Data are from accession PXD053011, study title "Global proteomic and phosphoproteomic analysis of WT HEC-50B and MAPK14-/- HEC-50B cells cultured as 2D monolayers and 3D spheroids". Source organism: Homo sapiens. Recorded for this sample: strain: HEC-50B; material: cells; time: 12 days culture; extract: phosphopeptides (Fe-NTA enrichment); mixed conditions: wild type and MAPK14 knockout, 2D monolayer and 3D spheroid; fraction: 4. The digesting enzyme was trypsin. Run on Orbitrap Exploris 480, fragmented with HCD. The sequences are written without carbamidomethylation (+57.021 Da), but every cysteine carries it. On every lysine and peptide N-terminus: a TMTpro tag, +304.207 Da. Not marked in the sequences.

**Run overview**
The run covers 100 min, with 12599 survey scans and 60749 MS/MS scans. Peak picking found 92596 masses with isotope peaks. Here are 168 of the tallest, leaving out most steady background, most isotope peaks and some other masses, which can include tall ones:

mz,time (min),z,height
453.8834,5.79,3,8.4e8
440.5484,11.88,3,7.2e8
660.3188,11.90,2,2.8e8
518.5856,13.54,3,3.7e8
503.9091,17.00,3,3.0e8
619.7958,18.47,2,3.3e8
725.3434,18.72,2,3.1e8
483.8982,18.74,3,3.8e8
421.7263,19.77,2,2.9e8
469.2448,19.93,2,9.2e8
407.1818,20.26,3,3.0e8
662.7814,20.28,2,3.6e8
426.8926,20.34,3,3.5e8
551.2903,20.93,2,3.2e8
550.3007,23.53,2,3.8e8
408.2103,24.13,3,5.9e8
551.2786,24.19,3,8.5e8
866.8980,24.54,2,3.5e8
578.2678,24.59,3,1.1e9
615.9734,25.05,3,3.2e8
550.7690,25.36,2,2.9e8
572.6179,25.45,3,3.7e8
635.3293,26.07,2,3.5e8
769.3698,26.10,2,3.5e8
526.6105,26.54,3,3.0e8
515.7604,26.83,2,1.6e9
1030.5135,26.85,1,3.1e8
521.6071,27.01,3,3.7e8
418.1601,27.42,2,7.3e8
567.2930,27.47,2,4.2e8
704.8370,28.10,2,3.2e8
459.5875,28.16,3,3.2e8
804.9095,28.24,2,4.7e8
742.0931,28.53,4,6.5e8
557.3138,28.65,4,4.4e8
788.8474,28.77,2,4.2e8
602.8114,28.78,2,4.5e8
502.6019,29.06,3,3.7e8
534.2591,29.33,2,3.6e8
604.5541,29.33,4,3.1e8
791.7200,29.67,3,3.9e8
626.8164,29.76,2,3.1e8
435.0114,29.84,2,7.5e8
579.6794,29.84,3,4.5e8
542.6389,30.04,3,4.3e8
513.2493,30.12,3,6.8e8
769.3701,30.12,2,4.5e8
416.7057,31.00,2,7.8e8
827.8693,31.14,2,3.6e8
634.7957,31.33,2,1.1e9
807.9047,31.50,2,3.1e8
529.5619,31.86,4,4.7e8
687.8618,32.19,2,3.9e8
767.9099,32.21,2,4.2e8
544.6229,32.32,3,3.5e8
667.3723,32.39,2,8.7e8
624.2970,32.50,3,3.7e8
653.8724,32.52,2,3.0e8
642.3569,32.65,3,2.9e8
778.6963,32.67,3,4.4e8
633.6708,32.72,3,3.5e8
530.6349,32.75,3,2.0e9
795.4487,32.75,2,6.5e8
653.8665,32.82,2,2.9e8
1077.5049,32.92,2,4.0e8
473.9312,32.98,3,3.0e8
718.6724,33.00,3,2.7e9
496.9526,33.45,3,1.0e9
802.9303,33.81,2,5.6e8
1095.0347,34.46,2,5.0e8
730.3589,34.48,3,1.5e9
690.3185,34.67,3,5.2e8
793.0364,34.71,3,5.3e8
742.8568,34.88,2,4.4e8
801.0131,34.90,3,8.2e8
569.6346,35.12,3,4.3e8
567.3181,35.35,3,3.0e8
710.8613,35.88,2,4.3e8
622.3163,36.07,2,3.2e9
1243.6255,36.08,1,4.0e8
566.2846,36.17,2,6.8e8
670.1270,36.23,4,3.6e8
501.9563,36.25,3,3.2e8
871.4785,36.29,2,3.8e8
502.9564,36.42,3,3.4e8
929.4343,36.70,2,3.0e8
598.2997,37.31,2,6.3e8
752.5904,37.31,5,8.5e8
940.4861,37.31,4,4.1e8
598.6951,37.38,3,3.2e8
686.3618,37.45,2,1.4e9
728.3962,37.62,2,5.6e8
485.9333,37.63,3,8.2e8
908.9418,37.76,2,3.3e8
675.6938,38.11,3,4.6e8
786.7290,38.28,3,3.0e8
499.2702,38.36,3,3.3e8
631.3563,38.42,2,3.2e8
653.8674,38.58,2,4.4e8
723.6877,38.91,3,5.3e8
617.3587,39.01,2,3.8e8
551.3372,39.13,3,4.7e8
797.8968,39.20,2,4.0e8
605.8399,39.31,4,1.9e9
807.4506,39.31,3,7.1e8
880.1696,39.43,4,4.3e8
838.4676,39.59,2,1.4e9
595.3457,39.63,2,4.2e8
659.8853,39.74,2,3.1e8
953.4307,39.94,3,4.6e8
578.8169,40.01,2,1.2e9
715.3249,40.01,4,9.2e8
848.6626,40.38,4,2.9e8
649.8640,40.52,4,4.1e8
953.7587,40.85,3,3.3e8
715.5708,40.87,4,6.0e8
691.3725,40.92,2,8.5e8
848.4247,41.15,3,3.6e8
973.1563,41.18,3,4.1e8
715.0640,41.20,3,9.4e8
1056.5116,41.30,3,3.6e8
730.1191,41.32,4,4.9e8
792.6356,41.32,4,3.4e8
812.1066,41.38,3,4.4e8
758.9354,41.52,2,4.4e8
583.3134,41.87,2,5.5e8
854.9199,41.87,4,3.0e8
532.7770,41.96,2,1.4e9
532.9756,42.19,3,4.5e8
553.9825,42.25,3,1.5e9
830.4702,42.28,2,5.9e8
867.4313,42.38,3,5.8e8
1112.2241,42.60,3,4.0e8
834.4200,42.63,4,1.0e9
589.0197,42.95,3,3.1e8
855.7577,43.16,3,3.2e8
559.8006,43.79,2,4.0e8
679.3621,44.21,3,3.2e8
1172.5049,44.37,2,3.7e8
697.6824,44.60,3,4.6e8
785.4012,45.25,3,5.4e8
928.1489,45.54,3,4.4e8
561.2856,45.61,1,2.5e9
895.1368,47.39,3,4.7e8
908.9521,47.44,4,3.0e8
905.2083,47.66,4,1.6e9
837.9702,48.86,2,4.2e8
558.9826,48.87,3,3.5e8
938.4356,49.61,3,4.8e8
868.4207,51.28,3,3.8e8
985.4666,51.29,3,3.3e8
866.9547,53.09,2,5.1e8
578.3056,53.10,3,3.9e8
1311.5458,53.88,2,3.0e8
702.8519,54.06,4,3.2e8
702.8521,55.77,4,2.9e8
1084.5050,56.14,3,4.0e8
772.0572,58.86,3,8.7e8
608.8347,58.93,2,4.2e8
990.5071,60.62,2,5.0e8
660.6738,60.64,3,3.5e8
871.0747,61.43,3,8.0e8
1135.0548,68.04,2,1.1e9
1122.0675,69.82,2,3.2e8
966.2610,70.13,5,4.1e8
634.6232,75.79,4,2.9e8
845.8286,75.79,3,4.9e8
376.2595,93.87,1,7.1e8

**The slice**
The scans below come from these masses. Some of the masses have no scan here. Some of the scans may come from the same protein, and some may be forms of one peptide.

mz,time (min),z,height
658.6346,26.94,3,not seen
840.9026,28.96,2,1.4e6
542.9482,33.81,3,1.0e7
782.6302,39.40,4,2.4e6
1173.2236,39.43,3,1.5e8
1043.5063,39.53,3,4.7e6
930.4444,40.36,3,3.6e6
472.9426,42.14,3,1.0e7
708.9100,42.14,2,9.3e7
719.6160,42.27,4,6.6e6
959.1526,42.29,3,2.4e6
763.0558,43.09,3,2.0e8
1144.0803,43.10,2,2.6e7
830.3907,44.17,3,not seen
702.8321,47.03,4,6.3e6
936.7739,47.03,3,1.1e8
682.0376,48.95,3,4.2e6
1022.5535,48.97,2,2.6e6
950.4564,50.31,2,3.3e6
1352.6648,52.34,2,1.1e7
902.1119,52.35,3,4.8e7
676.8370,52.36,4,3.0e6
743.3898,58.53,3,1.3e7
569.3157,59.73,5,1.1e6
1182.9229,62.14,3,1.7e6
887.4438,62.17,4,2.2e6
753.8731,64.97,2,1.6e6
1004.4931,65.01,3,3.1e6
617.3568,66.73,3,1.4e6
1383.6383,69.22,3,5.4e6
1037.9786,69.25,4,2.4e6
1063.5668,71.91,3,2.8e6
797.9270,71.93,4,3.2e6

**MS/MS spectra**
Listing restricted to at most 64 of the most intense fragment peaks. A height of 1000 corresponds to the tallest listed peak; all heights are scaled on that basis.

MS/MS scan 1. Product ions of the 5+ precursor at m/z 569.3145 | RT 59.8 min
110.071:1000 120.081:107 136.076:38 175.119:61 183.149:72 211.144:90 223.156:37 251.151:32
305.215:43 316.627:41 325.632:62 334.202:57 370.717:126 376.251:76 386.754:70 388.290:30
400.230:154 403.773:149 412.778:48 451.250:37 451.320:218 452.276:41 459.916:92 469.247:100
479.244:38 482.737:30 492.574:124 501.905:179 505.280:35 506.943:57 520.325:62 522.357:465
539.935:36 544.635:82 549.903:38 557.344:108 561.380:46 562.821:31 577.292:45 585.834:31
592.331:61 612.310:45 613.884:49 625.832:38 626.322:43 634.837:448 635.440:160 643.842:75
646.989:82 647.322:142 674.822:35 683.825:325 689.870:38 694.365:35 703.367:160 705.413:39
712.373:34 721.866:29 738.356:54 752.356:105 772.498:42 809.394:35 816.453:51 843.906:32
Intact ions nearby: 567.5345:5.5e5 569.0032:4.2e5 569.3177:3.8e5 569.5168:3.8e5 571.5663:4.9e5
Matched peaks: {"y1": 451.320, "y2": 522.357, "y3": 635.440, "y4": 772.498, "y4^2+": 386.754, "y5^2+": 452.276, "y7^2+": 557.344, "y8^2+": 613.884, "b5^2+": 482.737, "b9^2+": 683.825, "b10^2+": 752.356, "b10^3+": 501.905, "b12^3+": 577.292, "b3-H3PO4^2+": 334.202, "b9-H3PO4^2+": 634.837, "b9-H2O^2+": 674.822, "b10-H3PO4^2+": 703.367, "b12-H3PO4^2+": 816.453, "int IP-CO": 183.149, "int IP": 211.144, "int HI-CO": 223.156, "int HI": 251.151, "int PLMH": 479.244, "int PLMHL": 592.331, "imm H": 110.071, "tag ion": 305.215}
Proposed peptides:
1) RHS(ph)AQLSSDHIIPLMHLAK: strong, 95%
Source protein: Zinc finger protein 106 (ZNF106, Q9H2Y7)

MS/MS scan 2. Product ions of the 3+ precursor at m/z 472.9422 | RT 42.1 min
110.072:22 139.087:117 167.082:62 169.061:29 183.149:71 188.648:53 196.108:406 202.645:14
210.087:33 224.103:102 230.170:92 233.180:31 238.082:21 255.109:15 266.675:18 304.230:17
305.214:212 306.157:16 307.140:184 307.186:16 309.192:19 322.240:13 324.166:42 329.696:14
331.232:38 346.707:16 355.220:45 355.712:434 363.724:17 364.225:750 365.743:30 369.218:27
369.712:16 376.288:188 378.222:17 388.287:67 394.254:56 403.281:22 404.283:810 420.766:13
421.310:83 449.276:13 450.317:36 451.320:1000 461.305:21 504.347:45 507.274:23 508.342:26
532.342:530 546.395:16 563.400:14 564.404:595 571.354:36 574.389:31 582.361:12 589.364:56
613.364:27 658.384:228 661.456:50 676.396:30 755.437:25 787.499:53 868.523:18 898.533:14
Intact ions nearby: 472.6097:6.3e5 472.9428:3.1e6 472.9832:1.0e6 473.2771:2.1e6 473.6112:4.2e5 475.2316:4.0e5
Matched peaks: {"y1": 451.320, "y2": 564.404, "y3": 661.456, "y3^2+": 331.232, "y6^2+": 507.274, "b1": 404.283, "b2": 532.342, "b3": 589.364, "y2-H2O": 546.395, "y4-H3PO4^2+": 365.743, "y5-H3PO4": 787.499, "y5-H3PO4^2+": 394.254, "b3-H2O": 571.354, "b4-H3PO4": 658.384, "b5-H3PO4": 755.437, "b6-H3PO4": 868.523, "a1": 376.288, "a2": 504.347, "tag ion": 305.214}
Proposed peptides:
1) VQGS(ph)PLK: very strong, 99%
Source protein: A-kinase anchor protein 12 (AKAP12, Q02952)

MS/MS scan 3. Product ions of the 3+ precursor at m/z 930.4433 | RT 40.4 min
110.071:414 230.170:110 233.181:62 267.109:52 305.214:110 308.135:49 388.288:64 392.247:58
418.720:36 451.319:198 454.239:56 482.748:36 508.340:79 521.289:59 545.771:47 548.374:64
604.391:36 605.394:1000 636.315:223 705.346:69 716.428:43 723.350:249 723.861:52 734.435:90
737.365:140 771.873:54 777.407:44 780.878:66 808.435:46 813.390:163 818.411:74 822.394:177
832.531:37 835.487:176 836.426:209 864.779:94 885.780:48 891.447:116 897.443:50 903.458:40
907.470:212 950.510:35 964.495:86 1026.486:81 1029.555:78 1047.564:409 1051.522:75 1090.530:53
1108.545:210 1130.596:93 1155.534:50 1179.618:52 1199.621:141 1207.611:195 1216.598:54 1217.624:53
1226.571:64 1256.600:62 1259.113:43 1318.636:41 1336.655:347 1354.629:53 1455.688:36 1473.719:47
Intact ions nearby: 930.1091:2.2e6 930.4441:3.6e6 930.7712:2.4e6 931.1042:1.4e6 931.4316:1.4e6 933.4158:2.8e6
Matched peaks: {"y1": 451.319, "y2": 508.340, "y3": 605.394, "y4": 734.435, "y5": 835.487, "y6": 950.510, "y7": 1047.564, "b1": 392.247, "b2": 521.289, "b3": 636.315, "b4": 723.350, "b5": 836.426, "b6": 907.470, "b7": 964.495, "b8": 1051.522, "b9": 1108.545, "b10": 1207.611, "b11": 1336.655, "b12": 1473.719, "b12^2+": 737.365, "b13^2+": 780.878, "y4-H2O": 716.428, "y7-H2O": 1029.555, "y8-H3PO4": 1130.596, "y9-H3PO4": 1217.624, "b4-H2O": 705.346, "b9-H2O": 1090.530, "b11-H2O": 1318.636, "b12-H2O": 1455.688, "b13-H2O^2+": 771.873, "b14-H3PO4^2+": 822.394, "a5": 808.435, "a10": 1179.618, "prec-H3PO4^3+": 897.443, "int EH": 267.109, "imm H": 110.071, "tag ion": 305.214}
Proposed peptides:
1) SEDSIAGSGVEHST(ph)PDTEPGK selected as M+1: strong, 95%
2) SEDSIAGSGVEHS(ph)TPDTEPGK selected as M+1: very weak, 5%
Same sequence; the site is what is uncertain.
Source protein: A-kinase anchor protein 12 (AKAP12, Q02952)

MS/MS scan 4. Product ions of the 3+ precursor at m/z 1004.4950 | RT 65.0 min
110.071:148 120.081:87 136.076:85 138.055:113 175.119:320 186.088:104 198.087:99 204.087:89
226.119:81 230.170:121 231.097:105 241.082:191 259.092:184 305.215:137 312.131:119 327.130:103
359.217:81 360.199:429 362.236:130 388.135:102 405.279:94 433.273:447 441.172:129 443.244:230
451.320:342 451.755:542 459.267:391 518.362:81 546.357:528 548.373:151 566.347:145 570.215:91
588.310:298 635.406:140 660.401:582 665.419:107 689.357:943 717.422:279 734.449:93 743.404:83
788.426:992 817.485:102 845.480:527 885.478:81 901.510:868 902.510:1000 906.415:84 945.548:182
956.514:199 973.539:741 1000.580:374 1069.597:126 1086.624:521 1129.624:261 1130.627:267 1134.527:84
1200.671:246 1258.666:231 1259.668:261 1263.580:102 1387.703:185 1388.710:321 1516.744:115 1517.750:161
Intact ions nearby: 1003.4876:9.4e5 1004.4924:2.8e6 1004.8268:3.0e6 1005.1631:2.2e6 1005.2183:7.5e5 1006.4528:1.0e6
Matched peaks: {"y1": 175.119, "y3": 360.199, "y4": 459.267, "y5": 588.310, "y6": 689.357, "y7": 788.426, "y8": 901.510, "y9": 1000.580, "y10": 1129.624, "y11": 1258.666, "y12": 1387.703, "y13": 1516.744, "y15^2+": 906.415, "b1": 362.236, "b2": 433.273, "b3": 546.357, "b4": 660.401, "b5": 717.422, "b6": 845.480, "b7": 902.510, "b8": 973.539, "b9": 1086.624, "b10": 1200.671, "b7-NH3": 885.478, "b8-NH3": 956.514, "b9-NH3": 1069.597, "a2": 405.279, "a3": 518.362, "a6": 817.485, "a8": 945.548, "int GQ": 186.088, "int TE": 231.097, "int EE-H2O": 241.082, "int EE": 259.092, "int EEE": 388.135, "tag ion": 305.215, "y10 13C": 1130.627, "y11 13C": 1259.668, "y13 13C": 1517.750}
Proposed peptides:
1) GALNGQGALNS(ph)QEEEEVIVTEVGQR: very strong, 99%
Source protein: A-kinase anchor protein 12 (AKAP12, Q02952)

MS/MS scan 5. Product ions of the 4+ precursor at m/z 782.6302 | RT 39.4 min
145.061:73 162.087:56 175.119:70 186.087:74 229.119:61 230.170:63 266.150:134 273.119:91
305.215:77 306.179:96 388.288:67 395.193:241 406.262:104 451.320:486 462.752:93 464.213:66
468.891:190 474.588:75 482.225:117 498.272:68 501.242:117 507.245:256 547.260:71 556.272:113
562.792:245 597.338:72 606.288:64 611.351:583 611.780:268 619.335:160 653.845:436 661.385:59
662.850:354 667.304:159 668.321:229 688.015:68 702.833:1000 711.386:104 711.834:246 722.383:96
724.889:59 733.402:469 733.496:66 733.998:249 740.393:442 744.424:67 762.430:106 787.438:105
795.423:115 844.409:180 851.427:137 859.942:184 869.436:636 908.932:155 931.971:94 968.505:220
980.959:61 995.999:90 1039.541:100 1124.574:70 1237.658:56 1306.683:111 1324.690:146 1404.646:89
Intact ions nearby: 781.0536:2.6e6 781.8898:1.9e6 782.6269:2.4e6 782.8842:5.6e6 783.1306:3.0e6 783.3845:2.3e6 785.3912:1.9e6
Matched peaks: {"y1": 451.320, "y2": 611.351, "y2^2+": 306.179, "y3": 740.393, "y4": 869.436, "y5": 968.505, "y6": 1039.541, "b6^2+": 547.260, "b7^2+": 611.780, "b8^2+": 668.321, "b9^2+": 711.834, "b10^3+": 507.245, "b12^2+": 844.409, "b13^2+": 908.932, "b13^3+": 606.288, "b15^2+": 980.959, "y3-H2O": 722.383, "y4-H2O": 851.427, "b4-H3PO4": 787.438, "b5-H3PO4^2+": 462.752, "b6-H3PO4^2+": 498.272, "b7-H3PO4": 1124.574, "b7-H3PO4^2+": 562.792, "b8-H3PO4": 1237.658, "b8-H3PO4^2+": 619.335, "b9-H3PO4": 1324.690, "b9-H3PO4^2+": 662.850, "b9-H2O^2+": 702.833, "b12-H3PO4^2+": 795.423, "b13-H3PO4^2+": 859.942, "b15-H3PO4^2+": 931.971, "b16-H3PO4^2+": 995.999, "int SG": 145.061, "int GQ": 186.087, "int VE": 229.119, "int PPA": 266.150, "int SGQ": 273.119, "int PPAE": 395.193, "int PPAES": 482.225, "tag ion": 305.215}
Proposed peptides:
1) REQS(ph)HAEISPPAESGQAVEECK: very strong, 99%
Source protein: A-kinase anchor protein 12 (AKAP12, Q02952)

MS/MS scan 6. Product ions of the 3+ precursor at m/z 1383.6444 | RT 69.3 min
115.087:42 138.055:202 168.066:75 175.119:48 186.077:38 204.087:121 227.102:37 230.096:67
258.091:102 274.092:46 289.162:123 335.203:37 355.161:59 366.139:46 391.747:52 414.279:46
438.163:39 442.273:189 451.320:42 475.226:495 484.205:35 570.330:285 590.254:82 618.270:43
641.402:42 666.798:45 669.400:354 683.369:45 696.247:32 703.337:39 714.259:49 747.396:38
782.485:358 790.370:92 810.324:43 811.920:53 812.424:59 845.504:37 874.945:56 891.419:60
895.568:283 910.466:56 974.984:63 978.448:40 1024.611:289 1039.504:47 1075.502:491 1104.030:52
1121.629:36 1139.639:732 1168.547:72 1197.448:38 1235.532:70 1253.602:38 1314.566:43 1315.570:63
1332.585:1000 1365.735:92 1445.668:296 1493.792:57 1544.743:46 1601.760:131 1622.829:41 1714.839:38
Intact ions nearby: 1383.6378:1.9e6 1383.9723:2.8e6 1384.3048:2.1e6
Matched peaks: {"y1": 175.119, "y2": 289.162, "y4": 475.226, "y5": 590.254, "y6": 703.337, "y7": 790.370, "y8": 891.419, "y9": 978.448, "y10": 1075.502, "y11": 1235.532, "y11^2+": 618.270, "y12": 1332.585, "y12^2+": 666.798, "y13": 1445.668, "y14": 1544.743, "y15": 1601.760, "y16": 1714.839, "b1": 442.273, "b2": 570.330, "b3": 669.400, "b3^2+": 335.203, "b4": 782.485, "b4^2+": 391.747, "b5": 895.568, "b6": 1024.611, "b7": 1139.639, "b9": 1365.735, "b9^2+": 683.369, "b10": 1493.792, "b10^2+": 747.396, "b11": 1622.829, "b11^2+": 811.920, "y12-H2O": 1314.566, "y12-NH3": 1315.570, "b7-H2O": 1121.629, "b13-H3PO4^2+": 874.945, "b14-H3PO4^2+": 910.466, "b15-H3PO4^2+": 974.984, "b16-H3PO4^2+": 1039.504, "b17-H3PO4^2+": 1104.030, "b18-H3PO4^2+": 1168.547, "b20-H3PO4^2+": 1253.602, "a1": 414.279, "a3": 641.402, "int PE": 227.102, "int PC-CO": 230.096, "int PC": 258.091, "int PEQ": 355.161, "int PEQE": 484.205, "b11^2+ 13C": 812.424}
Proposed peptides:
1) HQVLLEDPEQEGS(ph)AEEEELGVLPCPSTSLDGENR selected as M+1: very strong, 99%
Source protein: Rho guanine nucleotide exchange factor 11 (ARHGEF11, O15085)

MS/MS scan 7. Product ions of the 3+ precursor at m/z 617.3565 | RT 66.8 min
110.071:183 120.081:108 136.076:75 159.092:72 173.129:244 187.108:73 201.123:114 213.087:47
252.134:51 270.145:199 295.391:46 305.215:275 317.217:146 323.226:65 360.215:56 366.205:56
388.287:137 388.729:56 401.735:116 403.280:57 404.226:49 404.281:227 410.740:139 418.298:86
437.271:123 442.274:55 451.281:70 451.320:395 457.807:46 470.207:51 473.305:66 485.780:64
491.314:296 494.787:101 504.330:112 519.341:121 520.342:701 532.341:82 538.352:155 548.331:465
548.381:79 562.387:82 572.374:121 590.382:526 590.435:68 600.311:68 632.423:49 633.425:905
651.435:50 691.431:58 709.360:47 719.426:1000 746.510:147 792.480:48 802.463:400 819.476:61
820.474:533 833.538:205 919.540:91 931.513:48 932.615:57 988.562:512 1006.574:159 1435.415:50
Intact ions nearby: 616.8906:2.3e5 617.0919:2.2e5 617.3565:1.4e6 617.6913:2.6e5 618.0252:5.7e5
Matched peaks: {"y1": 451.320, "y3^2+": 366.205, "y5": 931.513, "b1": 404.281, "b2": 491.314, "b3": 590.382, "b4": 719.426, "b5": 820.474, "b6": 919.540, "b7": 1006.574, "y2-H3PO4": 520.342, "y2-H2O": 600.311, "y3-H3PO4": 633.425, "y3-H3PO4^2+": 317.217, "y4-H3PO4": 746.510, "y5-H3PO4": 833.538, "y6-H3PO4": 932.615, "b2-H2O": 473.305, "b3-H2O": 572.374, "b5-H2O": 802.463, "b7-H2O": 988.562, "a3": 562.387, "a4": 691.431, "a5": 792.480, "int TV-CO": 173.129, "int SV": 187.108, "int TV": 201.123, "tag ion": 305.215}
Proposed peptides:
1) VSVETVSILS(ph)K: very strong, 99%
Source protein: A-kinase anchor protein 12 (AKAP12, Q02952)

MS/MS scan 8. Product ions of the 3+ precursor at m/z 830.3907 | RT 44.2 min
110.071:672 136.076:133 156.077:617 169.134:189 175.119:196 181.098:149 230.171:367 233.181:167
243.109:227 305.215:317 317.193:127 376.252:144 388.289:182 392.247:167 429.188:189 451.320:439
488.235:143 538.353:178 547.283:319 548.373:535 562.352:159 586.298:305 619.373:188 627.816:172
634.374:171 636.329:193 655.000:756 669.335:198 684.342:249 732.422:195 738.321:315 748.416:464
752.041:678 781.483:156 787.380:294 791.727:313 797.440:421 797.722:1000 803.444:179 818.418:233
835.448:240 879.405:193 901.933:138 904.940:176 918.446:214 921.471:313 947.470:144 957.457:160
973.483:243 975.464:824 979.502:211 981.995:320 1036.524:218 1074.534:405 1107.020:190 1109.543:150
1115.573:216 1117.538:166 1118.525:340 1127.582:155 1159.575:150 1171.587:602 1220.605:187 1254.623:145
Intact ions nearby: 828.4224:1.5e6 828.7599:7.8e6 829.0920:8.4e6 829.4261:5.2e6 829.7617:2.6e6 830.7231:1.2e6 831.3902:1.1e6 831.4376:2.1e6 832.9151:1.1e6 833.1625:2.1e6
Matched peaks: {"y1": 175.119, "y3": 317.193, "y5": 547.283, "y6": 684.342, "y8": 918.446, "y9": 975.464, "y9^2+": 488.235, "y10": 1074.534, "y11": 1171.587, "y11^2+": 586.298, "b1": 392.247, "b3": 562.352, "b4": 619.373, "b5": 748.416, "b6": 835.448, "b8": 979.502, "b9": 1036.524, "y9-H2O": 957.457, "y12-H3PO4": 1254.623, "y12-H3PO4^2+": 627.816, "b11-H3PO4": 1220.605, "b18-H3PO4^2+": 973.483, "int GSFH": 429.188, "imm H": 110.071, "tag ion": 305.215}
Proposed peptides:
1) SLGGESSGGTT(ph)PVGSFHTEAAR: very strong, 98%
Source protein: Rho guanine nucleotide exchange factor 11 (ARHGEF11, O15085)

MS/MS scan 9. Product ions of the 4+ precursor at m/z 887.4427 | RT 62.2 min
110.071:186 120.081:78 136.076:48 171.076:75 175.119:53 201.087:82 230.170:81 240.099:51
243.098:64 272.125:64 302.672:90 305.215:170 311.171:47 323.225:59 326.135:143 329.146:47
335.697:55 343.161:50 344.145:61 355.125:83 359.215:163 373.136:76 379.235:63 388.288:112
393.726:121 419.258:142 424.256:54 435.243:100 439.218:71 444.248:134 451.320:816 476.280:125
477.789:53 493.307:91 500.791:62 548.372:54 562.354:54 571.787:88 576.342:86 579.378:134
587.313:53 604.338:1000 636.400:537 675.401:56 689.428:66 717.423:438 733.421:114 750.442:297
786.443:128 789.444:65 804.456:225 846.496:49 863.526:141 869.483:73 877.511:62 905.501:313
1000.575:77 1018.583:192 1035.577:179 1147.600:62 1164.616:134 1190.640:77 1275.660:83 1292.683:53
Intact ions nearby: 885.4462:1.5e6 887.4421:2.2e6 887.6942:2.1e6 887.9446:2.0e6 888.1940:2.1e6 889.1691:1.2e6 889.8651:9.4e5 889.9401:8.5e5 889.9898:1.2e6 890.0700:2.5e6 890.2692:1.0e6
Matched peaks: {"y1": 451.320, "y2": 579.378, "y3": 636.400, "y4": 750.442, "y5": 863.526, "y7": 1035.577, "y8": 1164.616, "y9": 1292.683, "b1": 419.258, "b2": 476.280, "b3": 604.338, "b4": 717.423, "b5": 804.456, "b6": 905.501, "b7": 1018.583, "b9": 1190.640, "y2-NH3": 562.354, "y4-NH3": 733.421, "y5-NH3": 846.496, "y8-NH3": 1147.600, "y9-NH3": 1275.660, "b3-NH3": 587.313, "b5-H2O": 786.443, "b7-H2O": 1000.575, "a3": 576.342, "a4": 689.428, "a6": 877.511, "int AE": 201.087, "int N(deam)GV": 272.125, "int AEQ": 329.146, "int DLN": 343.161, "int EQD-H2O": 355.125, "int EQD": 373.136, "tag ion": 305.215}
Proposed peptides:
1) NGQLSTIN(deam)GVAEQDELS(ph)LQEGDLNGQK: strong, 90%
Source protein: A-kinase anchor protein 12 (AKAP12, Q02952)

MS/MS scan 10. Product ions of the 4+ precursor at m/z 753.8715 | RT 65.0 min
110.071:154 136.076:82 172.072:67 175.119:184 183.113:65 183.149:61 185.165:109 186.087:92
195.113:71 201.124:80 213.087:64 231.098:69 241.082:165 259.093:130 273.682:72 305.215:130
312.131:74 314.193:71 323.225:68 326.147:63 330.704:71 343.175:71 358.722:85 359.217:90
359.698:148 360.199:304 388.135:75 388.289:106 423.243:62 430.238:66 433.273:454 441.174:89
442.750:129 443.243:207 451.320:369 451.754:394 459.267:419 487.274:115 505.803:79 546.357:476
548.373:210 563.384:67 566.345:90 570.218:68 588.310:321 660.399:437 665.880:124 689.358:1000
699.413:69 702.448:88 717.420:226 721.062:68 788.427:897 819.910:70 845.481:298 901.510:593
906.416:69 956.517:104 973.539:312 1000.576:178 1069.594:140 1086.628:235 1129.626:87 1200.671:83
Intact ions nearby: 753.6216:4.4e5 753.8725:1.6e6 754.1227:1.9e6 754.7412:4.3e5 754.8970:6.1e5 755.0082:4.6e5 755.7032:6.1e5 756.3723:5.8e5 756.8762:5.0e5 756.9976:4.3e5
Matched peaks: {"y1": 175.119, "y3": 360.199, "y4": 459.267, "y5": 588.310, "y6": 689.358, "y7": 788.427, "y8": 901.510, "y9": 1000.576, "y10": 1129.626, "b2": 433.273, "b3": 546.357, "b4": 660.399, "b5": 717.420, "b6": 845.481, "b8": 973.539, "b9": 1086.628, "b10": 1200.671, "y3-NH3": 343.175, "y8-NH3^2+": 442.750, "b5-H2O": 699.413, "b8-NH3": 956.517, "b9-NH3": 1069.594, "int NG": 172.072, "int VT-H2O": 183.113, "int GQ": 186.087, "int VT": 201.124, "int TE-H2O": 213.087, "int TE": 231.098, "int EE-H2O": 241.082, "int EE": 259.093, "int EEE": 388.135, "tag ion": 305.215}
Proposed peptides:
1) GALNGQGALNS(ph)QEEEEVIVTEVGQR selected as M+1: strong, 95%
Source protein: A-kinase anchor protein 12 (AKAP12, Q02952)

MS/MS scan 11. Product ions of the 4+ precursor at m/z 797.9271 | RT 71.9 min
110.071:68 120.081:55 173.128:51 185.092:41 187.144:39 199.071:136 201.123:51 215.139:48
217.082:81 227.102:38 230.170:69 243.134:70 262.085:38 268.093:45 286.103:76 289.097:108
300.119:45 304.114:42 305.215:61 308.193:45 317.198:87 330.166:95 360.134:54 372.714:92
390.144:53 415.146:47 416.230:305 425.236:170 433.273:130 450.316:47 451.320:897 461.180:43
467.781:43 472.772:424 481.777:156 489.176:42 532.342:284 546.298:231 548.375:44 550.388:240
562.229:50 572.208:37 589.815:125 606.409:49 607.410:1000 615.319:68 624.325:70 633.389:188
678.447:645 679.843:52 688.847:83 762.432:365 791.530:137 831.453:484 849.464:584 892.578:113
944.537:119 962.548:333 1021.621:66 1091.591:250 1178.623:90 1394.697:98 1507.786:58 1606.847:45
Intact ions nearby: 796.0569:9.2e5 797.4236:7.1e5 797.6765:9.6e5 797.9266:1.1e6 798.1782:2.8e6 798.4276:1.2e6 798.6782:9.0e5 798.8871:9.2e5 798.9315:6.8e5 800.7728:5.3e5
Matched peaks: {"y1": 451.320, "y2": 550.388, "y3": 607.410, "y4": 678.447, "y5": 791.530, "y6": 892.578, "y7": 1021.621, "b1": 433.273, "b2": 532.342, "b3": 633.389, "b4": 762.432, "b5": 849.464, "b6": 962.548, "b7": 1091.591, "b8": 1178.623, "b10": 1394.697, "b11": 1507.786, "b12": 1606.847, "b5-H2O": 831.453, "b6-H2O": 944.537, "int VT-CO": 173.128, "int TL-CO": 187.144, "int ES-H2O": 199.071, "int VT": 201.123, "int TL": 215.139, "int ES": 217.082, "int IE": 243.134, "int TC": 262.085, "int ESS-H2O": 286.103, "int CQ": 289.097, "int ESS": 304.114, "int VTE": 330.166, "int CQA": 360.134, "int TCQ": 390.144, "int TCQA": 461.180, "int CQAE": 489.176, "tag ion": 305.215}
Proposed peptides:
1) QVTESIESSELVTTCQAETLAGVK: very strong, 99%
Source protein: A-kinase anchor protein 12 (AKAP12, Q02952)

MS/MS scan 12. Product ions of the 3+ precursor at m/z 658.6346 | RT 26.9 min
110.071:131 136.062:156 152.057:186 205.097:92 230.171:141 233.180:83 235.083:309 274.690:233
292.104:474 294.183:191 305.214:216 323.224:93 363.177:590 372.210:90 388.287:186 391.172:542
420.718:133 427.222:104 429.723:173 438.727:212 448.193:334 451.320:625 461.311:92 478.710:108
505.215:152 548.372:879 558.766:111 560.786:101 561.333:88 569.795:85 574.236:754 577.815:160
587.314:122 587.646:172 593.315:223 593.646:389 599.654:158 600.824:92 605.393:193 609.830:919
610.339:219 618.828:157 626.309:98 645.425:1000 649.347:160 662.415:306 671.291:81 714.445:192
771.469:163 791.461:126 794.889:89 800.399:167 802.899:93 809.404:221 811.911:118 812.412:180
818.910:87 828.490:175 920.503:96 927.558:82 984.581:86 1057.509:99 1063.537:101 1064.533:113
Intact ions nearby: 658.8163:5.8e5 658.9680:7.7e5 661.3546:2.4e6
Matched peaks: {"y1": 451.320, "y2": 548.372, "y2^2+": 274.690, "y3": 605.393, "y4": 662.415, "y5": 791.461, "y6": 920.503, "b1": 461.311, "b3-H3PO4^2+": 294.183, "b6-H3PO4^2+": 478.710, "tag ion": 305.214}
Proposed peptides:
1) RGS(ph)S(ph)SDEEGGPK: weak, 50%
2) RGS(ph)SS(ph)DEEGGPK: weak, 45%
Same sequence; the site is what is uncertain.
Source protein: A-kinase anchor protein 12 (AKAP12, Q02952)

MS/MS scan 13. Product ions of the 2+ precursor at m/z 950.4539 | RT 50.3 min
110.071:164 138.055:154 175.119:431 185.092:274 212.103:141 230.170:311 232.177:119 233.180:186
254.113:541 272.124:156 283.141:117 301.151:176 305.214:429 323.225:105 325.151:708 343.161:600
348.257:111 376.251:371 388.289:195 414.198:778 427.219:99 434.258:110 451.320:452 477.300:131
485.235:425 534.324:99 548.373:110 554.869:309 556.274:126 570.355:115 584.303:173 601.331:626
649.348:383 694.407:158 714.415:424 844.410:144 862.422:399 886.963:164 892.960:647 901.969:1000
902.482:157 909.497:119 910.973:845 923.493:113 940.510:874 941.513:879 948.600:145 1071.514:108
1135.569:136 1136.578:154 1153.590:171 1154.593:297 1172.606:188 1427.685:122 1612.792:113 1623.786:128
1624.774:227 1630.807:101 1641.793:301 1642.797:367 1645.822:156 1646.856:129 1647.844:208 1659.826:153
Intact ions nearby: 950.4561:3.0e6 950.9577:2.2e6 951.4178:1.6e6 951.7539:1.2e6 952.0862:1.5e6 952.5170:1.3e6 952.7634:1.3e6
Matched peaks: {"y1": 175.119, "y5": 601.331, "y6": 714.415, "y8": 940.510, "b1": 376.251, "b2": 477.300, "b3": 534.324, "b4": 649.348, "y5-NH3": 584.303, "y11-H3PO4": 1153.590, "b7-H3PO4": 862.422, "a1": 348.257, "int ELPS": 427.219, "tag ion": 305.214, "y8 13C": 941.513}
Proposed peptides:
1) ATGDGSS(ph)PELPSLER: moderate, 70%
2) ATGDGS(ph)SPELPSLER: very weak, 30%
Same sequence; the site is what is uncertain.
Source protein: Zinc finger protein 106 (ZNF106, Q9H2Y7)

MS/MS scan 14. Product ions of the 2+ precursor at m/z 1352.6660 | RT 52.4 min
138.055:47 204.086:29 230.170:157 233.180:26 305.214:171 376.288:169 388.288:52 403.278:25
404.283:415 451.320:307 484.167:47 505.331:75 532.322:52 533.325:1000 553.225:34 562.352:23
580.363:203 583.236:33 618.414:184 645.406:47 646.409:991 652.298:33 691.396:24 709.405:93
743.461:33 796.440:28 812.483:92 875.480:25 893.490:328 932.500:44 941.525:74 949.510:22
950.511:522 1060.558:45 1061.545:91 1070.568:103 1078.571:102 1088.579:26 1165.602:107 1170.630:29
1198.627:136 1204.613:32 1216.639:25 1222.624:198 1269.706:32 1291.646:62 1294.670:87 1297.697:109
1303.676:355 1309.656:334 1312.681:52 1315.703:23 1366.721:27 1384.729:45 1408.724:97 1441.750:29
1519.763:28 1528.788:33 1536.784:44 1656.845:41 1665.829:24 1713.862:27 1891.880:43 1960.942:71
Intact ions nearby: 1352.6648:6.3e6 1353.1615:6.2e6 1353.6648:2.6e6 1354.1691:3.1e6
Matched peaks: {"y1": 451.320, "y2": 580.363, "y3": 709.405, "y4": 796.440, "y5": 893.490, "y6": 950.511, "y7": 1078.571, "y8": 1165.602, "y9": 1222.624, "y10": 1309.656, "y11": 1408.724, "y12": 1536.784, "y13": 1665.829, "b1": 404.283, "b2": 533.325, "b3": 646.409, "b4": 743.461, "y2-H2O": 562.352, "y3-H2O": 691.396, "y5-H2O": 875.480, "y6-H2O": 932.500, "y7-H2O": 1060.558, "y7-NH3": 1061.545, "y9-H2O": 1204.613, "y10-H2O": 1291.646, "y12-NH3": 1519.763, "y16-H3PO4": 1960.942, "b5-H3PO4": 812.483, "b6-H3PO4": 941.525, "b7-H3PO4": 1070.568, "b8-H3PO4": 1198.627, "b9-H3PO4": 1297.697, "b10-H3PO4": 1384.729, "b11-H3PO4": 1441.750, "b12-H3PO4": 1528.788, "b13-H3PO4": 1656.845, "b14-H3PO4": 1713.862, "b15-NH3": 1891.880, "a1": 376.288, "a2": 505.331, "a3": 618.414, "prec-H3PO4^2+": 1303.676, "tag ion": 305.214}
Proposed peptides:
1) VELPS(ph)EEQVSGSQGPSEEK: very strong, 99%
Source protein: A-kinase anchor protein 12 (AKAP12, Q02952)

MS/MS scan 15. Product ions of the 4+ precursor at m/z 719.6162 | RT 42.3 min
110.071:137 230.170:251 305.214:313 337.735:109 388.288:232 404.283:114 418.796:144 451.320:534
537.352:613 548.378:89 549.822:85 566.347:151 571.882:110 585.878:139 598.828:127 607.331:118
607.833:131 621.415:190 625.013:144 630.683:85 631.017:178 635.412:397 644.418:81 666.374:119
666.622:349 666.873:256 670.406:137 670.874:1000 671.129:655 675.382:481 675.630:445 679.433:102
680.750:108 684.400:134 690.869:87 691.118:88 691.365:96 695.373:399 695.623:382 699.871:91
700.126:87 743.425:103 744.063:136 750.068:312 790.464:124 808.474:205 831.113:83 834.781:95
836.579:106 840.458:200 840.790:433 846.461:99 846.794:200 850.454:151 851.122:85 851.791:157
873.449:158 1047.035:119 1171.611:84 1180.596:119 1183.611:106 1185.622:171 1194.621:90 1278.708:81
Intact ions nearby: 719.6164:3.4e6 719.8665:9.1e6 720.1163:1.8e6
Matched peaks: {"y1": 451.320, "y2": 566.347, "y3": 679.433, "y4": 808.474, "b1": 404.283, "y4-H2O": 790.464, "tag ion": 305.214}
Proposed peptides:
1) VRRPS(ph)ES(ph)DKEDELDK: strong, 90%
Source protein: A-kinase anchor protein 12 (AKAP12, Q02952)

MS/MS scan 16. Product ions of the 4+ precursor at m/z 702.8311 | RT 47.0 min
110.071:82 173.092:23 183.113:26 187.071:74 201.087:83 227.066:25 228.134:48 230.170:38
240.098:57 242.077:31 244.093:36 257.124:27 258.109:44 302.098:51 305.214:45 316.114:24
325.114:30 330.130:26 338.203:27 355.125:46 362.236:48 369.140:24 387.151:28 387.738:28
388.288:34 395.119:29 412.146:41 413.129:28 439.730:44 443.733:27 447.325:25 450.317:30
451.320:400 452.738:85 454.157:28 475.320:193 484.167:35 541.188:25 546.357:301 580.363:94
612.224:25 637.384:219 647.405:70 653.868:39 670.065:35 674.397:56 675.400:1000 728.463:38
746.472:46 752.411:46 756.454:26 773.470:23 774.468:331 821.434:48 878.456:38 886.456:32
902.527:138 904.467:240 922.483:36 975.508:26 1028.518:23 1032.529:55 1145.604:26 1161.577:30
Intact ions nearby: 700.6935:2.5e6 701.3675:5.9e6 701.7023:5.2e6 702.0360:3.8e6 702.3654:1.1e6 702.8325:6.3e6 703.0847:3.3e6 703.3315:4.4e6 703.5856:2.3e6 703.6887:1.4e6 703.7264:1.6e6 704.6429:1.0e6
Matched peaks: {"y1": 451.320, "y2": 580.363, "y3": 637.384, "y4": 752.411, "b1": 362.236, "b2": 475.320, "b3": 546.357, "b4": 675.400, "b5": 774.468, "b6": 902.527, "b8": 1145.604, "y5-H3PO4": 821.434, "y6-H3PO4": 922.483, "b5-H2O": 756.454, "a2": 447.325, "a4": 647.405, "a5": 746.472, "int AT": 173.092, "int GE": 187.071, "int AE": 201.087, "int VQ": 228.134, "int GEA-H2O": 240.098, "int QD": 244.093, "int QQ": 257.124, "int GEA": 258.109, "int DGE": 302.098, "int EEG": 316.114, "int EAE": 330.130, "int GEAE": 387.151, "tag ion": 305.214}
Proposed peptides:
1) GLAEVQQDGEAEEGATS(ph)DGEK: strong, 90%
2) GLAEVQQDGEAEEGAT(ph)SDGEK: very weak, 10%
Same sequence; the site is what is uncertain.
Source protein: A-kinase anchor protein 12 (AKAP12, Q02952)

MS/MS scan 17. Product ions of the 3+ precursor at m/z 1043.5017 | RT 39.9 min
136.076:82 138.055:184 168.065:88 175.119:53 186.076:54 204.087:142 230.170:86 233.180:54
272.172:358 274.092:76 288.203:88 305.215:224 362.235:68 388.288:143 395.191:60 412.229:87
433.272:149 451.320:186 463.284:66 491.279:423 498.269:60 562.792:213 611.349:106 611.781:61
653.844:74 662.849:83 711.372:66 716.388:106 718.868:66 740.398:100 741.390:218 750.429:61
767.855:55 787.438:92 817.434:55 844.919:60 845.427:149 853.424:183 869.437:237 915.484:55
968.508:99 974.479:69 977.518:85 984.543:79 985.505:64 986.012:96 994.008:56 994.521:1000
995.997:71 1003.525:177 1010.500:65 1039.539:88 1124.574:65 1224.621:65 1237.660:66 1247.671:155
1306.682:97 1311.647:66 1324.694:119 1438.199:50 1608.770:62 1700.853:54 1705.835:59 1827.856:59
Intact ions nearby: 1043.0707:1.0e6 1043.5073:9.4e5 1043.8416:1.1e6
Matched peaks: {"y1": 451.320, "y2": 611.349, "y3": 740.398, "y4": 869.437, "y5": 968.508, "y6": 1039.539, "y8": 1224.621, "y9": 1311.647, "y12": 1608.770, "y13": 1705.835, "y13^2+": 853.424, "b7^2+": 611.781, "y13-NH3^2+": 844.919, "b4-H3PO4": 787.438, "b6-H3PO4^2+": 498.269, "b7-H3PO4": 1124.574, "b7-H3PO4^2+": 562.792, "b8-H3PO4": 1237.660, "b9-H3PO4": 1324.694, "b9-H3PO4^2+": 662.849, "b10-H3PO4^2+": 711.372, "b16-H3PO4^2+": 995.997, "prec-H3PO4^3+": 1010.500, "int PPAE": 395.191, "tag ion": 305.215, "y13-NH3^2+ 13C": 845.427}
Proposed peptides:
1) REQS(ph)HAEISPPAESGQAVEECK selected as M+1: very strong, 99%
Source protein: A-kinase anchor protein 12 (AKAP12, Q02952)

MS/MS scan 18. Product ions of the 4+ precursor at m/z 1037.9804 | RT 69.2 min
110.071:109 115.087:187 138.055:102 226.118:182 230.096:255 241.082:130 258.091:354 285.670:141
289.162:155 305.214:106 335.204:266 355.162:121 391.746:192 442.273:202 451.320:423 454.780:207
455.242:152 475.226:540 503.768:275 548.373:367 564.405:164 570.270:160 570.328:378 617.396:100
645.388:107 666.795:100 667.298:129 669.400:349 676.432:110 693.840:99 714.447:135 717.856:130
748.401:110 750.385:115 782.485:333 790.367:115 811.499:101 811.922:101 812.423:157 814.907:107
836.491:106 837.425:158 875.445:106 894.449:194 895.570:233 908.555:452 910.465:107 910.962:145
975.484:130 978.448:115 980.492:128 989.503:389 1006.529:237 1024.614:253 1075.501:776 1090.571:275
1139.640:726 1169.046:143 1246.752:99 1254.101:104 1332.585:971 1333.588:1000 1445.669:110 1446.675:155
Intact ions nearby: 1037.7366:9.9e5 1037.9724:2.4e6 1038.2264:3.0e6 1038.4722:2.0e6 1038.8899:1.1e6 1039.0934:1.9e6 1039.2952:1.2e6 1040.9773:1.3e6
Matched peaks: {"y2": 289.162, "y4": 475.226, "y7": 790.367, "y9": 978.448, "y10": 1075.501, "y12": 1332.585, "y12^2+": 666.795, "y13": 1445.669, "b1": 442.273, "b2": 570.328, "b2^2+": 285.670, "b3": 669.400, "b3^2+": 335.204, "b4": 782.485, "b4^2+": 391.746, "b5": 895.570, "b6": 1024.614, "b7": 1139.640, "b11^2+": 811.922, "b14-H3PO4^2+": 910.465, "int PC-CO": 230.096, "int PC": 258.091, "int PEQ": 355.162, "imm H": 110.071, "tag ion": 305.214, "y12^2+ 13C": 667.298, "b11^2+ 13C": 812.423, "b14-H3PO4^2+ 13C": 910.962, "y12 13C": 1333.588, "y13 13C": 1446.675}
Proposed peptides:
1) HQVLLEDPEQEGS(ph)AEEEELGVLPCPSTSLDGENR selected as M+1: strong, 85%
Source protein: Rho guanine nucleotide exchange factor 11 (ARHGEF11, O15085)

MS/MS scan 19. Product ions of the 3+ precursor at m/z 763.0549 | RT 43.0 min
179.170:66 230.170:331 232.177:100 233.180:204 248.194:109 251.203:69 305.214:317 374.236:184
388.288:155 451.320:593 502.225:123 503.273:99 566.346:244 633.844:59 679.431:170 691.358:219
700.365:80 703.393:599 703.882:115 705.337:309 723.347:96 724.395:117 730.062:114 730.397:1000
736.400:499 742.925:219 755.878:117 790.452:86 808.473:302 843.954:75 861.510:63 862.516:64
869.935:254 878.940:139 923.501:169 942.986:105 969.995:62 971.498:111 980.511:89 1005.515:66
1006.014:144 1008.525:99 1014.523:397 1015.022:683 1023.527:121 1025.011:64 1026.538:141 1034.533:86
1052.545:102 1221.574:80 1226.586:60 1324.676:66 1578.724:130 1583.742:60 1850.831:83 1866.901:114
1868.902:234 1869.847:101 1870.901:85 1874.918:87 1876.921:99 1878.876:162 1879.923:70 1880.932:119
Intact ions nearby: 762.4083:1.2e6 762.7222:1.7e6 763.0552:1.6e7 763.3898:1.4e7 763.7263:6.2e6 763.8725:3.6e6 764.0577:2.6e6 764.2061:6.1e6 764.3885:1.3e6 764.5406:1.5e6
Compared with scan 15, the neutral mass is about 588.29 Da lighter. The peaks in common include scan 15's y1, y2, y3 and y4.
Matched peaks: {"y1": 451.320, "y2": 566.346, "y3": 679.431, "y4": 808.473, "y5": 923.501, "y6": 1052.545, "y7^2+": 742.925, "y9^2+": 843.954, "y6-H2O": 1034.533, "b2-H3PO4": 503.273, "b4-H3PO4": 705.337, "b6-H3PO4^2+": 633.844, "b7-H3PO4^2+": 691.358, "b8-H3PO4^2+": 755.878, "b10-H3PO4^2+": 869.935, "prec-H3PO4^3+": 730.397, "tag ion": 305.214}
Proposed peptides:
1) S(ph)ESDKEDELDK: very strong, 98%
Source protein: A-kinase anchor protein 12 (AKAP12, Q02952)

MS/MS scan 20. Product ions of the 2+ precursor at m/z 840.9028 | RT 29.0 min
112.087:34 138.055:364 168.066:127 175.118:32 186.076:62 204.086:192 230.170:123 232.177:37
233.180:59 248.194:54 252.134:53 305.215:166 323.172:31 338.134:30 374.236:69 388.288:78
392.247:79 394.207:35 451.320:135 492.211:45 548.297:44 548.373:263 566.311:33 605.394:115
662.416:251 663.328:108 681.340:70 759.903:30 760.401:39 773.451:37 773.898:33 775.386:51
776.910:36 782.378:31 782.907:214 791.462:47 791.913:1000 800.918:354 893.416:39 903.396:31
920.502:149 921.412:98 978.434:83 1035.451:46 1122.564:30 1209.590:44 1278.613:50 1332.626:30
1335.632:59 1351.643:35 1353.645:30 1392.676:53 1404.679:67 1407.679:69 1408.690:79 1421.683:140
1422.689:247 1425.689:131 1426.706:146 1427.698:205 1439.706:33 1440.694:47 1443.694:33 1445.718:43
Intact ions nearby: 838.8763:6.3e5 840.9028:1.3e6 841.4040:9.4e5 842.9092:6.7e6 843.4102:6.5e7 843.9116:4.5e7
Matched peaks: {"y1": 451.320, "y2": 548.373, "y3": 605.394, "y4": 662.416, "y5": 791.462, "y6": 920.502, "y8": 1122.564, "y9": 1209.590, "y5-H2O": 773.451, "b3-H3PO4": 548.297, "b4-H3PO4": 663.328, "b6-H3PO4": 921.412, "b7-H3PO4": 978.434, "b8-H3PO4": 1035.451, "prec-H3PO4^2+": 791.913, "tag ion": 305.215}
Proposed peptides:
1) S(ph)SSDEEGGPK: moderate, 65%
2) SS(ph)SDEEGGPK: very weak, 25%
3) SSS(ph)DEEGGPK: very weak, 5%
Same sequence; the site is what is uncertain.
Source protein: A-kinase anchor protein 12 (AKAP12, Q02952)

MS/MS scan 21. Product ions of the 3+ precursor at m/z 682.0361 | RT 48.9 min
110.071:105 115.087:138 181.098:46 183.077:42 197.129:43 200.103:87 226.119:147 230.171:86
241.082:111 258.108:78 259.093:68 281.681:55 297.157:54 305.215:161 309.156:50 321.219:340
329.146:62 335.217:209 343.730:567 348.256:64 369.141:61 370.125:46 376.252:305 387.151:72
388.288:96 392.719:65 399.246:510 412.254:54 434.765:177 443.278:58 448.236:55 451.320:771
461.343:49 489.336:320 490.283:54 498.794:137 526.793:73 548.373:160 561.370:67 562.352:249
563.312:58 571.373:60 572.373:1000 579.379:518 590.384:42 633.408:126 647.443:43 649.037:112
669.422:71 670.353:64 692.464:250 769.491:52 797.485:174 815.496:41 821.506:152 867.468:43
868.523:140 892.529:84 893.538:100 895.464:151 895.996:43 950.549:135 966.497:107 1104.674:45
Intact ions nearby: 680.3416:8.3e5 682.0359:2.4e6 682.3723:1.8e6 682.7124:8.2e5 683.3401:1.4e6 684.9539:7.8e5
Matched peaks: {"y1": 451.320, "y2": 579.379, "y3": 692.464, "y4": 821.506, "y5": 950.549, "b1": 376.252, "b2": 489.336, "b3": 670.353, "b5": 895.464, "b6": 966.497, "y2-H2O": 561.370, "y2-NH3": 562.352, "y2-NH3^2+": 281.681, "b3-H3PO4": 572.373, "b4-H3PO4": 669.422, "b5-H3PO4": 797.485, "b6-H3PO4": 868.523, "a1": 348.256, "a2": 461.343, "a5": 867.468, "int QA": 200.103, "int PQ": 226.119, "int EE-H2O": 241.082, "int QE": 258.108, "int EE": 259.093, "int PQA": 297.157, "int AQE": 329.146, "int QEE-H2O": 369.141, "int QEE": 387.151, "tag ion": 305.215}
Proposed peptides:
1) AIT(ph)PQAQEELQK: very strong, 99%
Source protein: A-kinase anchor protein 12 (AKAP12, Q02952)

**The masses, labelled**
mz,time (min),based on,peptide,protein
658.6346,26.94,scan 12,RGS(ph)S(ph)SDEEGGPK (site uncertain),AKAP12
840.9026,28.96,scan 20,S(ph)SSDEEGGPK (site uncertain),AKAP12
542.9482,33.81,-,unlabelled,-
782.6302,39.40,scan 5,REQS(ph)HAEISPPAESGQAVEECK,AKAP12
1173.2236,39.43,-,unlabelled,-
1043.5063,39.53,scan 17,REQS(ph)HAEISPPAESGQAVEECK selected as M+1,AKAP12
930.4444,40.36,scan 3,SEDSIAGSGVEHST(ph)PDTEPGK selected as M+1 (site uncertain),AKAP12
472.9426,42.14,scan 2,VQGS(ph)PLK,AKAP12
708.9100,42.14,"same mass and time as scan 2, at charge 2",VQGS(ph)PLK,AKAP12
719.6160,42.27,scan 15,VRRPS(ph)ES(ph)DKEDELDK,AKAP12
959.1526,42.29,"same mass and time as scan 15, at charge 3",VRRPS(ph)ES(ph)DKEDELDK,AKAP12
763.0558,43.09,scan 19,S(ph)ESDKEDELDK,AKAP12
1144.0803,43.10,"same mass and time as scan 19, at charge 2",S(ph)ESDKEDELDK,AKAP12
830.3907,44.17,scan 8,SLGGESSGGTT(ph)PVGSFHTEAAR,ARHGEF11
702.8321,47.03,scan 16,GLAEVQQDGEAEEGATS(ph)DGEK (site uncertain),AKAP12
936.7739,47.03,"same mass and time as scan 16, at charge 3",GLAEVQQDGEAEEGATS(ph)DGEK (site uncertain),AKAP12
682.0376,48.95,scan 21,AIT(ph)PQAQEELQK,AKAP12
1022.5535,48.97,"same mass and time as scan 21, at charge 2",AIT(ph)PQAQEELQK,AKAP12
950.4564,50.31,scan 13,ATGDGSS(ph)PELPSLER (site uncertain),ZNF106
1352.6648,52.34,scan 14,VELPS(ph)EEQVSGSQGPSEEK,AKAP12
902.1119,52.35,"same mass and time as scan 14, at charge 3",VELPS(ph)EEQVSGSQGPSEEK,AKAP12
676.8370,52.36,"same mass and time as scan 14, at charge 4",VELPS(ph)EEQVSGSQGPSEEK,AKAP12
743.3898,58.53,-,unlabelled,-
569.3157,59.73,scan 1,RHS(ph)AQLSSDHIIPLMHLAK,ZNF106
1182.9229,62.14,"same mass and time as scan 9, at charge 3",NGQLSTIN(deam)GVAEQDELS(ph)LQEGDLNGQK,AKAP12
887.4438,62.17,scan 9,NGQLSTIN(deam)GVAEQDELS(ph)LQEGDLNGQK,AKAP12
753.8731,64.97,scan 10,GALNGQGALNS(ph)QEEEEVIVTEVGQR selected as M+1,AKAP12
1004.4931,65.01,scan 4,GALNGQGALNS(ph)QEEEEVIVTEVGQR,AKAP12
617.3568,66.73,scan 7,VSVETVSILS(ph)K,AKAP12
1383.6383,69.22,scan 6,HQVLLEDPEQEGS(ph)AEEEELGVLPCPSTSLDGENR selected as M+1,ARHGEF11
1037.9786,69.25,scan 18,HQVLLEDPEQEGS(ph)AEEEELGVLPCPSTSLDGENR selected as M+1,ARHGEF11
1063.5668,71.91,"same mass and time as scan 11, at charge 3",QVTESIESSELVTTCQAETLAGVK,AKAP12
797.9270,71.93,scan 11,QVTESIESSELVTTCQAETLAGVK,AKAP12

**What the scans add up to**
- Scans 1 and 13: 2 peptides of Zinc finger protein 106 (ZNF106, Q9H2Y7). These scans cover residues 935-953 and 1020-1034 of its 1883 residues.
- Scans 2, 3, 4, 5, 7, 9, 10, 11, 12, 14, 15, 16, 17, 19, 20 and 21: 14 peptides of A-kinase anchor protein 12 (AKAP12, Q02952). These scans cover residues 59-110, 245-266, 377-395, 511-517, 582-602, 623-637, 694-705, 780-800, 1125-1148, 1250-1260 and 1758-1769 of its 1782 residues.
- Scans 6, 8 and 18: 2 peptides of Rho guanine nucleotide exchange factor 11 (ARHGEF11, O15085). These scans cover residues 1143-1176 and 1452-1473 of its 1522 residues.